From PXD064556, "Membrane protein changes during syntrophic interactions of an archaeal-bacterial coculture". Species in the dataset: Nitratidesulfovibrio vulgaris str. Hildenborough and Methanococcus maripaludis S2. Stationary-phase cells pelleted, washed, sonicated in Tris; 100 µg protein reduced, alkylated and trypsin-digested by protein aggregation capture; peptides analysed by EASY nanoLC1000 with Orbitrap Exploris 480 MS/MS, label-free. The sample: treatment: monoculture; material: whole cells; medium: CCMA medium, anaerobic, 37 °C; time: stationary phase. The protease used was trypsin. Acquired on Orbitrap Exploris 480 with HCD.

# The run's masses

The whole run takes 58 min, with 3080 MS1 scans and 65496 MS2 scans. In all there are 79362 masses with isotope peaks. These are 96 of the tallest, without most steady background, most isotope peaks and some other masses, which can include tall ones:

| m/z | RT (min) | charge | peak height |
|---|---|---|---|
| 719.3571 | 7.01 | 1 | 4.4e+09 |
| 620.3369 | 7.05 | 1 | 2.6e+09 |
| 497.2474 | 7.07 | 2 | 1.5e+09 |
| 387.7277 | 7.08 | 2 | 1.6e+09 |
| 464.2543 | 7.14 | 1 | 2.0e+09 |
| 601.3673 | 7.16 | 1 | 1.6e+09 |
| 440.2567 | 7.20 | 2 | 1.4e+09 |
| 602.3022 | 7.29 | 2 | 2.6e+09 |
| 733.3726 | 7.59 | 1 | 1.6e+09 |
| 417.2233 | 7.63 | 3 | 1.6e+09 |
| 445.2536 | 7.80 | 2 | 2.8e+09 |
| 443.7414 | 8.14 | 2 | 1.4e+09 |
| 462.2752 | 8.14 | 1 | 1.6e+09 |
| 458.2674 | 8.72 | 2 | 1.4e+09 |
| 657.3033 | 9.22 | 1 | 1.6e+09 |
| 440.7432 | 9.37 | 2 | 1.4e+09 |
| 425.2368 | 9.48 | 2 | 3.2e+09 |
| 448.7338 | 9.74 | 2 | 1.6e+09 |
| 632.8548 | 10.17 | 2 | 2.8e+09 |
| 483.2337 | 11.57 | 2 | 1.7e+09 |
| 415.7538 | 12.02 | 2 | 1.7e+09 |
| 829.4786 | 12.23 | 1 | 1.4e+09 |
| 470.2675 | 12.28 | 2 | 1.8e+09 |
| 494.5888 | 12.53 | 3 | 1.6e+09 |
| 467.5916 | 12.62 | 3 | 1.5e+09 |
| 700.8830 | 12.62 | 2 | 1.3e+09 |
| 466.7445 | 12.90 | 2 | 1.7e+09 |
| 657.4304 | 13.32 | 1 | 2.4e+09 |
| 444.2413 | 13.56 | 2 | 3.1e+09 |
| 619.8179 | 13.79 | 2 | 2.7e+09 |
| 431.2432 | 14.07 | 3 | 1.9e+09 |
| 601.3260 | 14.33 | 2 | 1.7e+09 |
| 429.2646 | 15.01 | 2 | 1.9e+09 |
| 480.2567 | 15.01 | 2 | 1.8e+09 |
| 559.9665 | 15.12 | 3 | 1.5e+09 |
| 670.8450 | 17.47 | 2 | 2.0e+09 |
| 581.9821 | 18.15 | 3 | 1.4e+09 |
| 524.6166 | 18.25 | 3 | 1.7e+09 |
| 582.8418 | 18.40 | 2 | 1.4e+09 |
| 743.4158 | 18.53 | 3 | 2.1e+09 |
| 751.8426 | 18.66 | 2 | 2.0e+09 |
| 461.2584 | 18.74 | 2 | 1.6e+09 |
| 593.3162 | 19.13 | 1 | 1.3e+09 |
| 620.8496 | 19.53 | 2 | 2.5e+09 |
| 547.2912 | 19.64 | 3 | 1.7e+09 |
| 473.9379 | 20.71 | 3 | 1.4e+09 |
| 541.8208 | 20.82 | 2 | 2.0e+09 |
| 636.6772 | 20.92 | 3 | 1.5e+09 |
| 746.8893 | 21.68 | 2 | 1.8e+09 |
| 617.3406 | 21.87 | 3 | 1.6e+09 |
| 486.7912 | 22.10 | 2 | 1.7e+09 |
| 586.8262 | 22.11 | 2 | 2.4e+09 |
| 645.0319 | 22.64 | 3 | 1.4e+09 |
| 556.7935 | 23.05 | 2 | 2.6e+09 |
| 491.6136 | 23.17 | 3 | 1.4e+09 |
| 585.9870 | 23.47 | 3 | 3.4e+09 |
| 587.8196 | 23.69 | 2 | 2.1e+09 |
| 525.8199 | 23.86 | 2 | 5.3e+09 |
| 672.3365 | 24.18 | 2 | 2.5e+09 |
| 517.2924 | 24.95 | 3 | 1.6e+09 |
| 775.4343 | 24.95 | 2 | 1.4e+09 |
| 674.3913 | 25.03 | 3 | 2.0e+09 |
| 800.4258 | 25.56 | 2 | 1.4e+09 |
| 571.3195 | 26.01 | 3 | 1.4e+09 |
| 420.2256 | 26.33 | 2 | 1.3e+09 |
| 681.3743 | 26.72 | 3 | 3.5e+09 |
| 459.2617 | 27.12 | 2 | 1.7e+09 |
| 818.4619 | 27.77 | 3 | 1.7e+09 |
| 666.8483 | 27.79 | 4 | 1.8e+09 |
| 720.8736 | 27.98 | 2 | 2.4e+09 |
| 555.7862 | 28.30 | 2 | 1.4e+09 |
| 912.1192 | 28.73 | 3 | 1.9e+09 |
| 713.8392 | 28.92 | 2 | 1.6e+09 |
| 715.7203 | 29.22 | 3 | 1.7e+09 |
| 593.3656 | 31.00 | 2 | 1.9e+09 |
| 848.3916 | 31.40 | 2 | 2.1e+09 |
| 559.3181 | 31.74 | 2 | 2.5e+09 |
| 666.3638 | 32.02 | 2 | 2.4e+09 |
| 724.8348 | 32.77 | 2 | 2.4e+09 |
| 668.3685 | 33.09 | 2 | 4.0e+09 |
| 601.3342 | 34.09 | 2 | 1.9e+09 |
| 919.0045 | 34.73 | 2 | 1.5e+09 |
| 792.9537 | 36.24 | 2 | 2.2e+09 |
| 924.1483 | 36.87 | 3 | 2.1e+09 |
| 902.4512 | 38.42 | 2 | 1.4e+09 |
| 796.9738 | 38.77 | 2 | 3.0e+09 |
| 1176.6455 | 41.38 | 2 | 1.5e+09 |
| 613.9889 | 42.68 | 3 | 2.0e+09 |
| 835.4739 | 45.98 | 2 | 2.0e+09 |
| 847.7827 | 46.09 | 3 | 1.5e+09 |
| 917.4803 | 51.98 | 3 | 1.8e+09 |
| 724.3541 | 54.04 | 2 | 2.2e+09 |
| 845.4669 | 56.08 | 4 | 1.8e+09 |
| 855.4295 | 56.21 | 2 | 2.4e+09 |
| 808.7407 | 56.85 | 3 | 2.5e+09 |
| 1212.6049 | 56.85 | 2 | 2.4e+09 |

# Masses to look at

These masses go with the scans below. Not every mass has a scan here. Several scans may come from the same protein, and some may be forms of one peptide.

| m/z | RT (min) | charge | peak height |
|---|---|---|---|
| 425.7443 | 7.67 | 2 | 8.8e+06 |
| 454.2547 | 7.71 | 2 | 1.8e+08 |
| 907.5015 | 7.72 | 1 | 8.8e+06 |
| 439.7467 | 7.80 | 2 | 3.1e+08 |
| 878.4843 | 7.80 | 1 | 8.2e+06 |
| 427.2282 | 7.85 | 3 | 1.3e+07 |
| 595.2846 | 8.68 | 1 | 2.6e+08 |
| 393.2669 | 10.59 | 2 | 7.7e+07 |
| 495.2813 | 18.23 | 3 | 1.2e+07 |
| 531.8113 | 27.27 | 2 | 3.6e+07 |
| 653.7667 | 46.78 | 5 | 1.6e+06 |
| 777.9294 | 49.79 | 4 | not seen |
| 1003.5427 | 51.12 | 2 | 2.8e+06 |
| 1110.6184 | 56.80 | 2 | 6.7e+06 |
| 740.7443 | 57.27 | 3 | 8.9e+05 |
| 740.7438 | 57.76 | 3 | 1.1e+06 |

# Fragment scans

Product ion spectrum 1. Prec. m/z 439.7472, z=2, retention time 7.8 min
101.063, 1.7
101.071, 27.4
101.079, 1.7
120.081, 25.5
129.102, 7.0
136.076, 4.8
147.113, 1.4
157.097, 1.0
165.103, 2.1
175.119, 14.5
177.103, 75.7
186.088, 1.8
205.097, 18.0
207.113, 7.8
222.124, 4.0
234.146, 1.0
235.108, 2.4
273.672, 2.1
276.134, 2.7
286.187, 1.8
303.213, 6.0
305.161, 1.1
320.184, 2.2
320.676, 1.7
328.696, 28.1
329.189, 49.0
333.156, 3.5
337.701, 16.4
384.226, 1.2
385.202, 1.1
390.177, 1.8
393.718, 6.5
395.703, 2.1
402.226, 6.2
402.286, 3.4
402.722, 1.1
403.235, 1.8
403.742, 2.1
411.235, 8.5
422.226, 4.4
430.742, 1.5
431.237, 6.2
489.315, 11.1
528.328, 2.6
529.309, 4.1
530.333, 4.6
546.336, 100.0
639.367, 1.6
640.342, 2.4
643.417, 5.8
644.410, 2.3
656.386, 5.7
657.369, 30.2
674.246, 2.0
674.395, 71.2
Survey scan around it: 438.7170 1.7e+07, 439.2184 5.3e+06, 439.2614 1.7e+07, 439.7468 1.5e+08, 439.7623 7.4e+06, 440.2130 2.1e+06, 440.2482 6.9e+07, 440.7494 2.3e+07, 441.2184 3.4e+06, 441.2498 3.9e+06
Possible peptides: {"GFQGSVKR": 0.99}
Peaks accounted for:
175.119,y1
303.213,y2
402.286,y3
489.315,y4
546.336,y5
273.672,y5^2
674.395,y6
337.701,y6^2
411.235,y7^2
205.097,b2
333.156,b3
390.177,b4
286.187,y2-17
528.328,y5-18
529.309,y5-17
656.386,y6-18
657.369,y6-17
328.696,y6-18^2
329.189,y6-17^2
402.226,y7-18^2
402.722,y7-17^2
177.103,a2
305.161,a3
430.742,p-18^2
431.237,p-17^2
186.088,internal-QG
276.134,internal-FQ
101.071,immonium Q
120.081,immonium F

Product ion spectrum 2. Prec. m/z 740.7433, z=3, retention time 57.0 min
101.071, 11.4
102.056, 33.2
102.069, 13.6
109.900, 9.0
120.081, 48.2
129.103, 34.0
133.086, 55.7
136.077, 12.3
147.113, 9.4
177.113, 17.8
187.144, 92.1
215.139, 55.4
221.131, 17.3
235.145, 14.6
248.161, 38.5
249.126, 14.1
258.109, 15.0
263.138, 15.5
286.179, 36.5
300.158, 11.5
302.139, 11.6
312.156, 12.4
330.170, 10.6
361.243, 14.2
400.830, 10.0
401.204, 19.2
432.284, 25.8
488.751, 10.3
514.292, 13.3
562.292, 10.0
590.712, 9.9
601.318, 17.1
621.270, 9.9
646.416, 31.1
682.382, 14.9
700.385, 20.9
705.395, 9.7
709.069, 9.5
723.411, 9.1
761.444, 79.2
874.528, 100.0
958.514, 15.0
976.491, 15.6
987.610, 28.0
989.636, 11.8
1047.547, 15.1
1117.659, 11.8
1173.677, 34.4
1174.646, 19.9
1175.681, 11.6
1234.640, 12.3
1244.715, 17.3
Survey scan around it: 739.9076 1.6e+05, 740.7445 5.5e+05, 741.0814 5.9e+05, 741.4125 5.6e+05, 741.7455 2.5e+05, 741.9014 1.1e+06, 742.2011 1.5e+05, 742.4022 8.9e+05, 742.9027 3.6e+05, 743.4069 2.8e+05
Possible peptides: {"TLAISDVFEAGEIIDTLAITK": 0.99}
Peaks accounted for:
147.113,y1
248.161,y2
361.243,y3
432.284,y4
646.416,y6
761.444,y7
874.528,y8
987.610,y9
1173.677,y11
1244.715,y12
215.139,b2
286.179,b3
601.318,b6
700.385,b7
976.491,b9
1047.547,b10
129.103,y1-18
682.382,b7-18
187.144,a2
258.109,internal-EAG
300.158,internal-GEI
401.204,internal-DTLA
102.056,immonium E
120.081,immonium F

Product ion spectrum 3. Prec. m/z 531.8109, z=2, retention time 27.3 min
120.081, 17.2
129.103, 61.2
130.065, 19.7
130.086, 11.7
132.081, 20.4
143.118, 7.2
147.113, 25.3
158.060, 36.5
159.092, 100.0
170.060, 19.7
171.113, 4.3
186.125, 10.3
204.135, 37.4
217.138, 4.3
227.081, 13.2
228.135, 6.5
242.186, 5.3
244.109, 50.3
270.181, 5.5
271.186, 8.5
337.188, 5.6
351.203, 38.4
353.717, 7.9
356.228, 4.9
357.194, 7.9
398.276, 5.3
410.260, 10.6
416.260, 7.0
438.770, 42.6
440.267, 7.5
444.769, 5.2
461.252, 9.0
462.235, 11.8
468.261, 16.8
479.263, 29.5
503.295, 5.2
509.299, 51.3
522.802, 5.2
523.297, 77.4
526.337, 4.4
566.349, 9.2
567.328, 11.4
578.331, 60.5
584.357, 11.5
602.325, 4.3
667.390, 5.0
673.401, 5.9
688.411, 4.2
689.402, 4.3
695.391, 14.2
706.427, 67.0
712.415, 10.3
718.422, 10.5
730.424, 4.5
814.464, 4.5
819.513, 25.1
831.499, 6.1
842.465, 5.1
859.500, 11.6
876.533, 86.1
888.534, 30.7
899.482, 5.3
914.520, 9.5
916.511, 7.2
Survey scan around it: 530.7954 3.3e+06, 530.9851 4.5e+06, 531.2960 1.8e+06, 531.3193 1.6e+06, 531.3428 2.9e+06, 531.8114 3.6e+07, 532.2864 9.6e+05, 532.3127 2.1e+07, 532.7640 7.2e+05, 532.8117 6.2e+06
Possible peptides: {"WGIKVQFGK": 0.99}
Peaks accounted for:
147.113,y1
204.135,y2
351.203,y3
479.263,y4
578.331,y5
706.427,y6
353.717,y6^2
819.513,y7
410.260,y7^2
876.533,y8
438.770,y8^2
244.109,b2
357.194,b3
584.357,b5
712.415,b6
916.511,b8
129.103,y1-18
130.086,y1-17
186.125,y2-18
461.252,y4-18
462.235,y4-17
689.402,y6-17
468.261,b4-17
566.349,b5-18
567.328,b5-17
695.391,b6-17
842.465,b7-17
899.482,b8-17
522.802,p-18^2
523.297,p-17^2
143.118,internal-GI-28
171.113,internal-GI
228.135,internal-VQ
242.186,internal-IK
356.228,internal-KVQ
398.276,internal-GIKV
120.081,immonium F
159.092,immonium W

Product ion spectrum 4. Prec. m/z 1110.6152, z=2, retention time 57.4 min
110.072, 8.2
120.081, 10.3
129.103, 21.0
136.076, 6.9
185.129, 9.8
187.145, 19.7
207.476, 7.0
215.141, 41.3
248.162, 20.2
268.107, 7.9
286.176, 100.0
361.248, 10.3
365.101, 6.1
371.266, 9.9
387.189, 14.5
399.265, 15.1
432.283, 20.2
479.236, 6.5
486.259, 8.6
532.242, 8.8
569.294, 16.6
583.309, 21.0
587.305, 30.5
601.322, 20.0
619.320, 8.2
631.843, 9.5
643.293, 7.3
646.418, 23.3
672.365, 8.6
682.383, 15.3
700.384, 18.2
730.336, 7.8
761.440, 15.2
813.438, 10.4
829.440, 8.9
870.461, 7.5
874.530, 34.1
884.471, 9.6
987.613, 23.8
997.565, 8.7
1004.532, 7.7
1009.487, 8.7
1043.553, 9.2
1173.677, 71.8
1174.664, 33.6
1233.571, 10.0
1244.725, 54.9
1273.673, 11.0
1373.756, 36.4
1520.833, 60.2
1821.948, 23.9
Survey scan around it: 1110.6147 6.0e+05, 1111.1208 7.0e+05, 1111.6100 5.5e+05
The same neutral mass as scan 2, at another charge and at about the same time. The peaks in common include that scan's y3, y4, y6, y7, y8, y9, y11 and y12.
Possible peptides: {"TLAISDVFEAGEIIDTLAITK": 0.99}
Peaks accounted for:
248.162,y2
361.248,y3
432.283,y4
646.418,y6
761.440,y7
874.530,y8
987.613,y9
1173.677,y11
1244.725,y12
1373.756,y13
1520.833,y14
1821.948,y17
215.141,b2
286.176,b3
399.265,b4
601.322,b6
700.384,b7
129.103,y1-18
583.309,b6-18
682.383,b7-18
829.440,b8-18
187.145,a2
371.266,a4
185.129,internal-LA
387.189,internal-AISD
120.081,immonium F

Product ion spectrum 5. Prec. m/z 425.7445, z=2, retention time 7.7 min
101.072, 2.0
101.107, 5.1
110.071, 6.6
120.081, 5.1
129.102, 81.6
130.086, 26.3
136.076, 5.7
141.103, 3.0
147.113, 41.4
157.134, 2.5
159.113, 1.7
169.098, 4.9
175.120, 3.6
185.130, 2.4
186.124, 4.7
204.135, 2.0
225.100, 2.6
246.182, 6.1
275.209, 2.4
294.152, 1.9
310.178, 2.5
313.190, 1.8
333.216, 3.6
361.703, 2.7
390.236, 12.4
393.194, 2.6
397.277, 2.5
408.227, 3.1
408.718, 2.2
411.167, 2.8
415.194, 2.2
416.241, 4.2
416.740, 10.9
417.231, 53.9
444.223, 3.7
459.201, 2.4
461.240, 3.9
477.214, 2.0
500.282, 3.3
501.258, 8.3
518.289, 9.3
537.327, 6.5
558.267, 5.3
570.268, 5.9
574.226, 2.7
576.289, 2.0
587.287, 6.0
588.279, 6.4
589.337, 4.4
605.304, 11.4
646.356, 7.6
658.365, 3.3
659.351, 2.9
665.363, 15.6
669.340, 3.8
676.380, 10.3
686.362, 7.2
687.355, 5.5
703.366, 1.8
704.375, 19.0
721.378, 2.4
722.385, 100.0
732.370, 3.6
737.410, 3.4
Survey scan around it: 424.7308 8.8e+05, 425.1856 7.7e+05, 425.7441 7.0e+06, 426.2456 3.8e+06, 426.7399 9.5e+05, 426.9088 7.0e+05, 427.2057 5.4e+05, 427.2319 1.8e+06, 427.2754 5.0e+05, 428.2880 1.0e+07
Possible peptides: {"KGFQGSVK": 0.99}
Peaks accounted for:
147.113,y1
246.182,y2
333.216,y3
390.236,y4
518.289,y5
665.363,y6
722.385,y7
186.124,b2
605.304,b6
704.375,b7
129.102,y1-18
130.086,y1-17
500.282,y5-18
169.098,b2-17
444.223,b4-17
588.279,b6-17
294.152,b6-18^2
686.362,b7-18
101.107,a1
676.380,a7
416.740,p-18^2
417.231,p-17^2
101.072,immonium Q
120.081,immonium F

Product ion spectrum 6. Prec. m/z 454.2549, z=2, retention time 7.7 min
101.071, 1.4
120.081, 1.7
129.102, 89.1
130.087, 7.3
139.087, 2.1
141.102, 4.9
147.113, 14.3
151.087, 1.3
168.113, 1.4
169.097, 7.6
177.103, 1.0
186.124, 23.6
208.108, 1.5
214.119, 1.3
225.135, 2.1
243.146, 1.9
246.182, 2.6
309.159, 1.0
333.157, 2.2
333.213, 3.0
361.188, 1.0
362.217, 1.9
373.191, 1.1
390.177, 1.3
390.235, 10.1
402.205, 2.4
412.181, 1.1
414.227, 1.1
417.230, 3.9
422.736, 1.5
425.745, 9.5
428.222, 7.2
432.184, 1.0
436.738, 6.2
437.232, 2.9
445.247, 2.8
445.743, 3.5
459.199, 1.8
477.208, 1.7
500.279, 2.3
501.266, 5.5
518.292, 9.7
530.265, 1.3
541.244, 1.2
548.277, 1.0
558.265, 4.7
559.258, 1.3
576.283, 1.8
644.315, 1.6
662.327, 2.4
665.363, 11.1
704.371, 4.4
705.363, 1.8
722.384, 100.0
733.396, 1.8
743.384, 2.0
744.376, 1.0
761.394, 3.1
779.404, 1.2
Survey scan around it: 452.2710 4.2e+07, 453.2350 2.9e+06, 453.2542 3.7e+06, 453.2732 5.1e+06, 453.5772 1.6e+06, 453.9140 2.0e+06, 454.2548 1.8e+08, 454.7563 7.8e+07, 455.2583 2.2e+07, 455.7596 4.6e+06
Against scan 5, the neutral mass is about 57.02 Da heavier. The peaks in common include that scan's y1, y2, y3, y4, y5, y6 and y7. Shifted by that mass: that scan's b2 to 243.146 (b3 here), b6 to 662.327 (b7 here), b7 to 761.394 (b8 here).
Possible peptides: {"GKGFQGSVK": 0.99}
Peaks accounted for:
147.113,y1
246.182,y2
333.213,y3
390.235,y4
518.292,y5
665.363,y6
722.384,y7
425.745,y8^2
186.124,b2
243.146,b3
662.327,b7
761.394,b8
129.102,y1-18
130.087,y1-17
500.279,y5-18
501.266,y5-17
704.371,y7-18
705.363,y7-17
417.230,y8-17^2
168.113,b2-18
169.097,b2-17
225.135,b3-18
373.191,b4-17
558.265,b6-17
644.315,b7-18
743.384,b8-18
744.376,b8-17
733.396,a8
445.247,p-18^2
445.743,p-17^2
333.157,internal-GFQ
390.177,internal-GFQG
101.071,immonium Q
120.081,immonium F

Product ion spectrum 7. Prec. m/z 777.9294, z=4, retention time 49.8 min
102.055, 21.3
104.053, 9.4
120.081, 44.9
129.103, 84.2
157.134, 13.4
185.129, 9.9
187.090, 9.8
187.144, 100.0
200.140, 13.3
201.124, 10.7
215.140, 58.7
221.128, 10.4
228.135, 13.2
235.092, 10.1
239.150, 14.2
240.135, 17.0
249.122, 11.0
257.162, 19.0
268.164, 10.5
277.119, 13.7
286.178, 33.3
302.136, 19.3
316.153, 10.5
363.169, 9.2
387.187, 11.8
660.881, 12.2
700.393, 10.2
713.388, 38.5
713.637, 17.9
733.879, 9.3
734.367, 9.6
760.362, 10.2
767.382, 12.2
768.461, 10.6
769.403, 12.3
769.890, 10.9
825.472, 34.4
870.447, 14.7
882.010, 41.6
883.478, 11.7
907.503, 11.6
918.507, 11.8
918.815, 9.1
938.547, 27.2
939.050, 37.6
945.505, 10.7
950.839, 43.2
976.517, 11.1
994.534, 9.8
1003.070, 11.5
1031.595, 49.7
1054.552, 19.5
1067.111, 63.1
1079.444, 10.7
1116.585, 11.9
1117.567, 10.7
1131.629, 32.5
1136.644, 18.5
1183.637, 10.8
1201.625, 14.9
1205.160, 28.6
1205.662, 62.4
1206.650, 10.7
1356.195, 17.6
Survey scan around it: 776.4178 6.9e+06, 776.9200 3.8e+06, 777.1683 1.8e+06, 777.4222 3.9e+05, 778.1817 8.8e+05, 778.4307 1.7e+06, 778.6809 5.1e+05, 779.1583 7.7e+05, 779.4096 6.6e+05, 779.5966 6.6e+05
Against scan 4, this peptide measures about 888.47 Da heavier. Recurring here: that scan's b2, b3 and b7. Moved by the same mass: that scan's y2 to 1136.644 (y11 here).
Possible peptides: {"TLAISDVFEAGEIIDTLAITKGKGFQGSVK": 0.90}
Peaks accounted for:
907.503,y9
1136.644,y11
660.881,y13^2
825.472,y16^2
882.010,y17^2
938.547,y18^2
1003.070,y19^2
1031.595,y20^2
1067.111,y21^2
1131.629,y22^2
1205.160,y23^2
215.140,b2
286.178,b3
700.393,b7
976.517,b9
129.103,y1-18
268.164,b3-18
187.144,a2
157.134,internal-LA-28
185.129,internal-LA
201.124,internal-IS
249.122,internal-FE-28
277.119,internal-FE
302.136,internal-SDV
316.153,internal-ISD
387.187,internal-AISD
102.055,immonium E
120.081,immonium F
939.050,y18^2+i
1205.662,y23^2+i

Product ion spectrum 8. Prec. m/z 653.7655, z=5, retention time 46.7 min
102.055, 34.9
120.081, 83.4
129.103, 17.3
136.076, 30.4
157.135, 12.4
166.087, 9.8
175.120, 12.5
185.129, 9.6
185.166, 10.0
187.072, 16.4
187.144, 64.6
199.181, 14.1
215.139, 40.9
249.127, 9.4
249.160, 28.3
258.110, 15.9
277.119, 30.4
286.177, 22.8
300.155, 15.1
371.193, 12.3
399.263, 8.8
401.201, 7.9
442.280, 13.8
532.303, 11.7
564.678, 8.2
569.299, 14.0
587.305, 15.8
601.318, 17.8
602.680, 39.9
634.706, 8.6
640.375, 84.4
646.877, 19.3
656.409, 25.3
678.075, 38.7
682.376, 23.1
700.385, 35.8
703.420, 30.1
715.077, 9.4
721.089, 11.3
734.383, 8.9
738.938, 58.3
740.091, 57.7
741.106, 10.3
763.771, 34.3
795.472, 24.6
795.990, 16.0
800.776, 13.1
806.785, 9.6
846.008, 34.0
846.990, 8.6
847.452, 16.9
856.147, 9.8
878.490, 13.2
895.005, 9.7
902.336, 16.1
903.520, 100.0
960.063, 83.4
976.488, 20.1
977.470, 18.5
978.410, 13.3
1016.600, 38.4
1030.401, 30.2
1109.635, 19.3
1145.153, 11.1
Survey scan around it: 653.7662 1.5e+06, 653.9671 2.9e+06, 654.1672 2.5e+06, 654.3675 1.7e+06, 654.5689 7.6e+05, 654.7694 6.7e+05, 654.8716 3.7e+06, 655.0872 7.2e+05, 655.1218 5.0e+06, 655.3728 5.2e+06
Compared with scan 7, this peptide measures about 156.10 Da heavier. Shared peaks include scan 7's b2, b3 and b7. Moved by the same mass, divided by the ion's charge: scan 7's y13^2 to 738.938 (y14^2 here), y16^2 to 903.520 (y17^2 here), y17^2 to 960.063 (y18^2 here), y18^2 to 1016.600 (y19^2 here), y20^2 to 1109.635 (y21^2 here).
Possible peptides: {"TLAISDVFEAGEIIDTLAITKGKGFQGSVKR": 0.99}
Peaks accounted for:
175.120,y1
878.490,y8
532.303,y10^2
646.877,y12^2
703.420,y13^2
738.938,y14^2
795.472,y15^2
846.008,y16^2
903.520,y17^2
602.680,y17^3
960.063,y18^2
640.375,y18^3
1016.600,y19^2
678.075,y19^3
721.089,y20^3
1109.635,y21^2
740.091,y21^3
1145.153,y22^2
763.771,y22^3
806.785,y23^3
215.139,b2
286.177,b3
399.263,b4
601.318,b6
700.385,b7
847.452,b8
976.488,b9
895.005,y17-17^2
682.376,b7-18
187.144,a2
157.135,internal-LA-28
185.129,internal-LA
187.072,internal-GE
258.110,internal-EAG
277.119,internal-FE
300.155,internal-GEI
371.193,internal-AGEI
102.055,immonium E
120.081,immonium F

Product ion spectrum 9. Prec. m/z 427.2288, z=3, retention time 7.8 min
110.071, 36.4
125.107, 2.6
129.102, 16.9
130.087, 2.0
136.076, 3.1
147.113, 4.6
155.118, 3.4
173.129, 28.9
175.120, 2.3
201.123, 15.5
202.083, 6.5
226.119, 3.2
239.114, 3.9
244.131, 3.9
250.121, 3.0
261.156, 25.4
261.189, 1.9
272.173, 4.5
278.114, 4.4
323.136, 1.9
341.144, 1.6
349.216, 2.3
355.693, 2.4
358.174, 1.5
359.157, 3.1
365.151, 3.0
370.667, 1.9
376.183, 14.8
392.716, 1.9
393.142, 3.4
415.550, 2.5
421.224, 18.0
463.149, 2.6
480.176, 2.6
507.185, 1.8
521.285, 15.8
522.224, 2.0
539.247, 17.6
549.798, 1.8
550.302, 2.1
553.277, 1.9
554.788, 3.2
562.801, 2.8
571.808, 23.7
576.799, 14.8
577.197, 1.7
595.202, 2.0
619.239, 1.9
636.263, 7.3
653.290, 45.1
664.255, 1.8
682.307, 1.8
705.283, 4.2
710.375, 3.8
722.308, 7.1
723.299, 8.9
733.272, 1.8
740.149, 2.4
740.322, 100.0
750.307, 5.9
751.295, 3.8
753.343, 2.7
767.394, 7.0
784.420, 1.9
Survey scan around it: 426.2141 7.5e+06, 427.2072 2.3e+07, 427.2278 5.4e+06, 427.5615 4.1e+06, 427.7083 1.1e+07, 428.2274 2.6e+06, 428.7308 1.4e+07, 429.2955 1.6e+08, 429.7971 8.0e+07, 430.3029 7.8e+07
Possible peptides: {"HTGSIGPW[Oxidation]RPR": 0.60, "HTGSIGP[Oxidation]WRPR": 0.10}
Peaks accounted for, taking the likeliest candidate:
175.120,y1
272.173,y2
784.420,y6
392.716,y6^2
521.285,y9^2
571.808,y10^2
239.114,b2
553.277,b6
710.375,y5-17
355.693,y5-17^2
767.394,y6-17
562.801,y10-18^2
421.224,p-18^3
110.071,immonium H

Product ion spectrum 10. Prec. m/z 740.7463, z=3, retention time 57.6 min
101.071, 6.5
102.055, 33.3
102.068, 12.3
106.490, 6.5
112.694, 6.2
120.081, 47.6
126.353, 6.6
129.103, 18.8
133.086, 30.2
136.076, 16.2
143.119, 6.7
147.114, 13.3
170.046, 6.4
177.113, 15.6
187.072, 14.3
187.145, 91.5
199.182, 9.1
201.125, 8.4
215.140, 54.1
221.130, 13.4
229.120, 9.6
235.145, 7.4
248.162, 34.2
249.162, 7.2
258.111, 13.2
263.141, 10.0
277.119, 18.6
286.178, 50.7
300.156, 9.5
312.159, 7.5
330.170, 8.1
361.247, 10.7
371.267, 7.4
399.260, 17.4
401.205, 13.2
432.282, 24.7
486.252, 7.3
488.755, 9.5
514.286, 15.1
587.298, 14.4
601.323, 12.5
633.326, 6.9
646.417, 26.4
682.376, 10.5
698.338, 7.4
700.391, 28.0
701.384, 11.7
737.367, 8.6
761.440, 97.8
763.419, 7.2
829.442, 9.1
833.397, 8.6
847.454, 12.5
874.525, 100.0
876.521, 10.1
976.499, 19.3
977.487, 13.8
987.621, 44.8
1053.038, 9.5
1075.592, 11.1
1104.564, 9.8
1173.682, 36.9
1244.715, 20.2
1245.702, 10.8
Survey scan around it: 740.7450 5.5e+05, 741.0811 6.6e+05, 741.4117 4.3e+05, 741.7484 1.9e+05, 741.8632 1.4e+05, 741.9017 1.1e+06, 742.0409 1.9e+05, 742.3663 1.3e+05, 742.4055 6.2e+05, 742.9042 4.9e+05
Same neutral mass as scan 4, in a different charge state and at about the same time. The peaks in common include that scan's y3, y4, y6, y7, y8, y9, y11 and y12.
Possible peptides: {"TLAISDVFEAGEIIDTLAITK": 0.90}
Peaks accounted for:
147.114,y1
248.162,y2
361.247,y3
432.282,y4
646.417,y6
761.440,y7
874.525,y8
987.621,y9
1173.682,y11
1244.715,y12
215.140,b2
286.178,b3
399.260,b4
601.323,b6
700.391,b7
847.454,b8
976.499,b9
1104.564,b11
129.103,y1-18
682.376,b7-18
829.442,b8-18
187.145,a2
371.267,a4
187.072,internal-GE
201.125,internal-IS
229.120,internal-ID
258.111,internal-EAG
277.119,internal-FE
300.156,internal-GEI
312.159,internal-IDT-18
330.170,internal-IDT
401.205,internal-DTLA
102.055,immonium E
120.081,immonium F

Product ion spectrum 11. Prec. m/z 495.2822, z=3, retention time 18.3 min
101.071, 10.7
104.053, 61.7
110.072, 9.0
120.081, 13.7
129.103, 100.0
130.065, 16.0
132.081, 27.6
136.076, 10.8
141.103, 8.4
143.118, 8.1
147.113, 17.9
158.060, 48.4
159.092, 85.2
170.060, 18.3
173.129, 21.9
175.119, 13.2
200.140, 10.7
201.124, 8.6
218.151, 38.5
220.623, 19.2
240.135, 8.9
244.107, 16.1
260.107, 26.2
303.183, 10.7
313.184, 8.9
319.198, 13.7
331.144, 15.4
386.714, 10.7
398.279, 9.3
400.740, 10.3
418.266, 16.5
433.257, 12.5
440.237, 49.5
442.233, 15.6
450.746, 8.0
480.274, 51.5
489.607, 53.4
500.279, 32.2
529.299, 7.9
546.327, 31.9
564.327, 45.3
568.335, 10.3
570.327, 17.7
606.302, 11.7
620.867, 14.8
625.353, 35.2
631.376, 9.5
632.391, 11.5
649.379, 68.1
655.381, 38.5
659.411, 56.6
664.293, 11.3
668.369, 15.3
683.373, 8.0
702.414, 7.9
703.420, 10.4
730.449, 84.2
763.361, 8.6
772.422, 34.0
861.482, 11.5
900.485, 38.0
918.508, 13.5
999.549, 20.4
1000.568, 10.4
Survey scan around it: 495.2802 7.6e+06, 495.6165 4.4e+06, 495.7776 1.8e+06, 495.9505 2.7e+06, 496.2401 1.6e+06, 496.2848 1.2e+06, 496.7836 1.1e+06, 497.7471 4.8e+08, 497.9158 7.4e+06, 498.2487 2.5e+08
Relative to scan 3, the neutral mass is about 421.22 Da heavier. Shared peaks include that scan's b2. Shifted by that mass: scan 3's y1 to 568.335 (y4 here), y2 to 625.353 (y5 here), y3 to 772.422 (y6 here), y4 to 900.485 (y7 here), y5 to 999.549 (y8 here).
Possible peptides: {"WGIKVQFGKHQR": 0.99}
Peaks accounted for:
175.119,y1
440.237,y3
220.623,y3^2
568.335,y4
625.353,y5
313.184,y5^2
772.422,y6
386.714,y6^2
900.485,y7
450.746,y7^2
999.549,y8
500.279,y8^2
564.327,y9^2
620.867,y10^2
649.379,y11^2
433.257,y11^3
244.107,b2
442.233,y7-17^2
489.607,p-17^3
398.279,internal-GIKV
101.071,immonium Q
110.072,immonium H
120.081,immonium F
159.092,immonium W

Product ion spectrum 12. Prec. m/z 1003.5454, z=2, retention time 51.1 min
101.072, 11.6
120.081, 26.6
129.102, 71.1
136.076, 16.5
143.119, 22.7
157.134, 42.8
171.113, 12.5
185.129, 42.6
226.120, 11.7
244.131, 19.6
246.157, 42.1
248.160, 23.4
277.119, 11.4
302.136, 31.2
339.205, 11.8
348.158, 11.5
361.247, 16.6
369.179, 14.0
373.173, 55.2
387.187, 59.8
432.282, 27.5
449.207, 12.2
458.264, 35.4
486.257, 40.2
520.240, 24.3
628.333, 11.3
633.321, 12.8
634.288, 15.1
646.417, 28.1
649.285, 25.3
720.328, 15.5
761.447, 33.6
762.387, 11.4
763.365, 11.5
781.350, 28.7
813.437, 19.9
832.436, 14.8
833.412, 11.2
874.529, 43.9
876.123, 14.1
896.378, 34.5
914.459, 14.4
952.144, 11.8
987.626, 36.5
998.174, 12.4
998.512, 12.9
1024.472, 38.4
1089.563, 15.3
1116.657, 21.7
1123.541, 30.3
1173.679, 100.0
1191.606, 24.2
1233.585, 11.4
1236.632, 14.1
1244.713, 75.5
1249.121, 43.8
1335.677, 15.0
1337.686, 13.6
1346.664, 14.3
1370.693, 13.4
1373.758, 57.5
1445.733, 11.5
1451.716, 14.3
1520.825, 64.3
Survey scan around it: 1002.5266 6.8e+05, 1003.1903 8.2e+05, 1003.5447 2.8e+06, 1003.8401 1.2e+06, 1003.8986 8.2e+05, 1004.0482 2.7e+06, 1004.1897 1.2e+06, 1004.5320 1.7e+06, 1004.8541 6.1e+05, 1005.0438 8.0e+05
Against scan 2, the neutral mass is about 214.13 Da lighter. The peaks in common include scan 2's y2, y3, y4, y6, y7, y8, y11 and y12. Shifted by that mass: that scan's b6 to 387.187 (b4 here), b7 to 486.257 (b5 here), b10 to 833.412 (b8 here).
Possible peptides: {"AISDVFEAGEIIDTLAITK": 0.99}
Peaks accounted for:
248.160,y2
361.247,y3
432.282,y4
646.417,y6
761.447,y7
874.529,y8
1116.657,y10
1173.679,y11
1244.713,y12
1373.758,y13
1520.825,y14
185.129,b2
387.187,b4
486.257,b5
633.321,b6
833.412,b8
129.102,y1-18
369.179,b4-18
157.134,a2
458.264,a5
277.119,internal-FE
302.136,internal-SDV
348.158,internal-FEA
449.207,internal-SDVF
120.081,immonium F

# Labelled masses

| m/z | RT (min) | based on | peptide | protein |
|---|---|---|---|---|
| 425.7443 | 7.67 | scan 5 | KGFQGSVK | rpl3 |
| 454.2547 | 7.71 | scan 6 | GKGFQGSVK | rpl3 |
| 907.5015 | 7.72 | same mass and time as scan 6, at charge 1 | GKGFQGSVK | rpl3 |
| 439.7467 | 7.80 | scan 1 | GFQGSVKR | rpl3 |
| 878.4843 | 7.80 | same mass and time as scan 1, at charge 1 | GFQGSVKR | rpl3 |
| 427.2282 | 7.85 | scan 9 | HTGSIGPW[Oxidation]RPR (uncertain) | rpl3, if the peptide is right |
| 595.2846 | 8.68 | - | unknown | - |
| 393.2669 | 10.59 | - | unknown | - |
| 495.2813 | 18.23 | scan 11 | WGIKVQFGKHQR | rpl3 |
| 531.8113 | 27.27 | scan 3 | WGIKVQFGK | rpl3 |
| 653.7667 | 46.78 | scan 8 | TLAISDVFEAGEIIDTLAITKGKGFQGSVKR | rpl3 |
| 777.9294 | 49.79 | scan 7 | TLAISDVFEAGEIIDTLAITKGKGFQGSVK | rpl3 |
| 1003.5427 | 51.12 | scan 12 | AISDVFEAGEIIDTLAITK | rpl3 |
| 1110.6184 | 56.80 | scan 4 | TLAISDVFEAGEIIDTLAITK | rpl3 |
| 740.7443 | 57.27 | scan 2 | TLAISDVFEAGEIIDTLAITK | rpl3 |
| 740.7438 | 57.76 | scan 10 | TLAISDVFEAGEIIDTLAITK | rpl3 |

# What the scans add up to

- Scans 1, 2, 3, 4, 5, 6, 7, 8, 10, 11 and 12: 9 peptides of Large ribosomal subunit protein uL3 (rpl3, Q6LX10). These scans cover residues 182-224 of its 334 residues. Scan 9 may belong here too.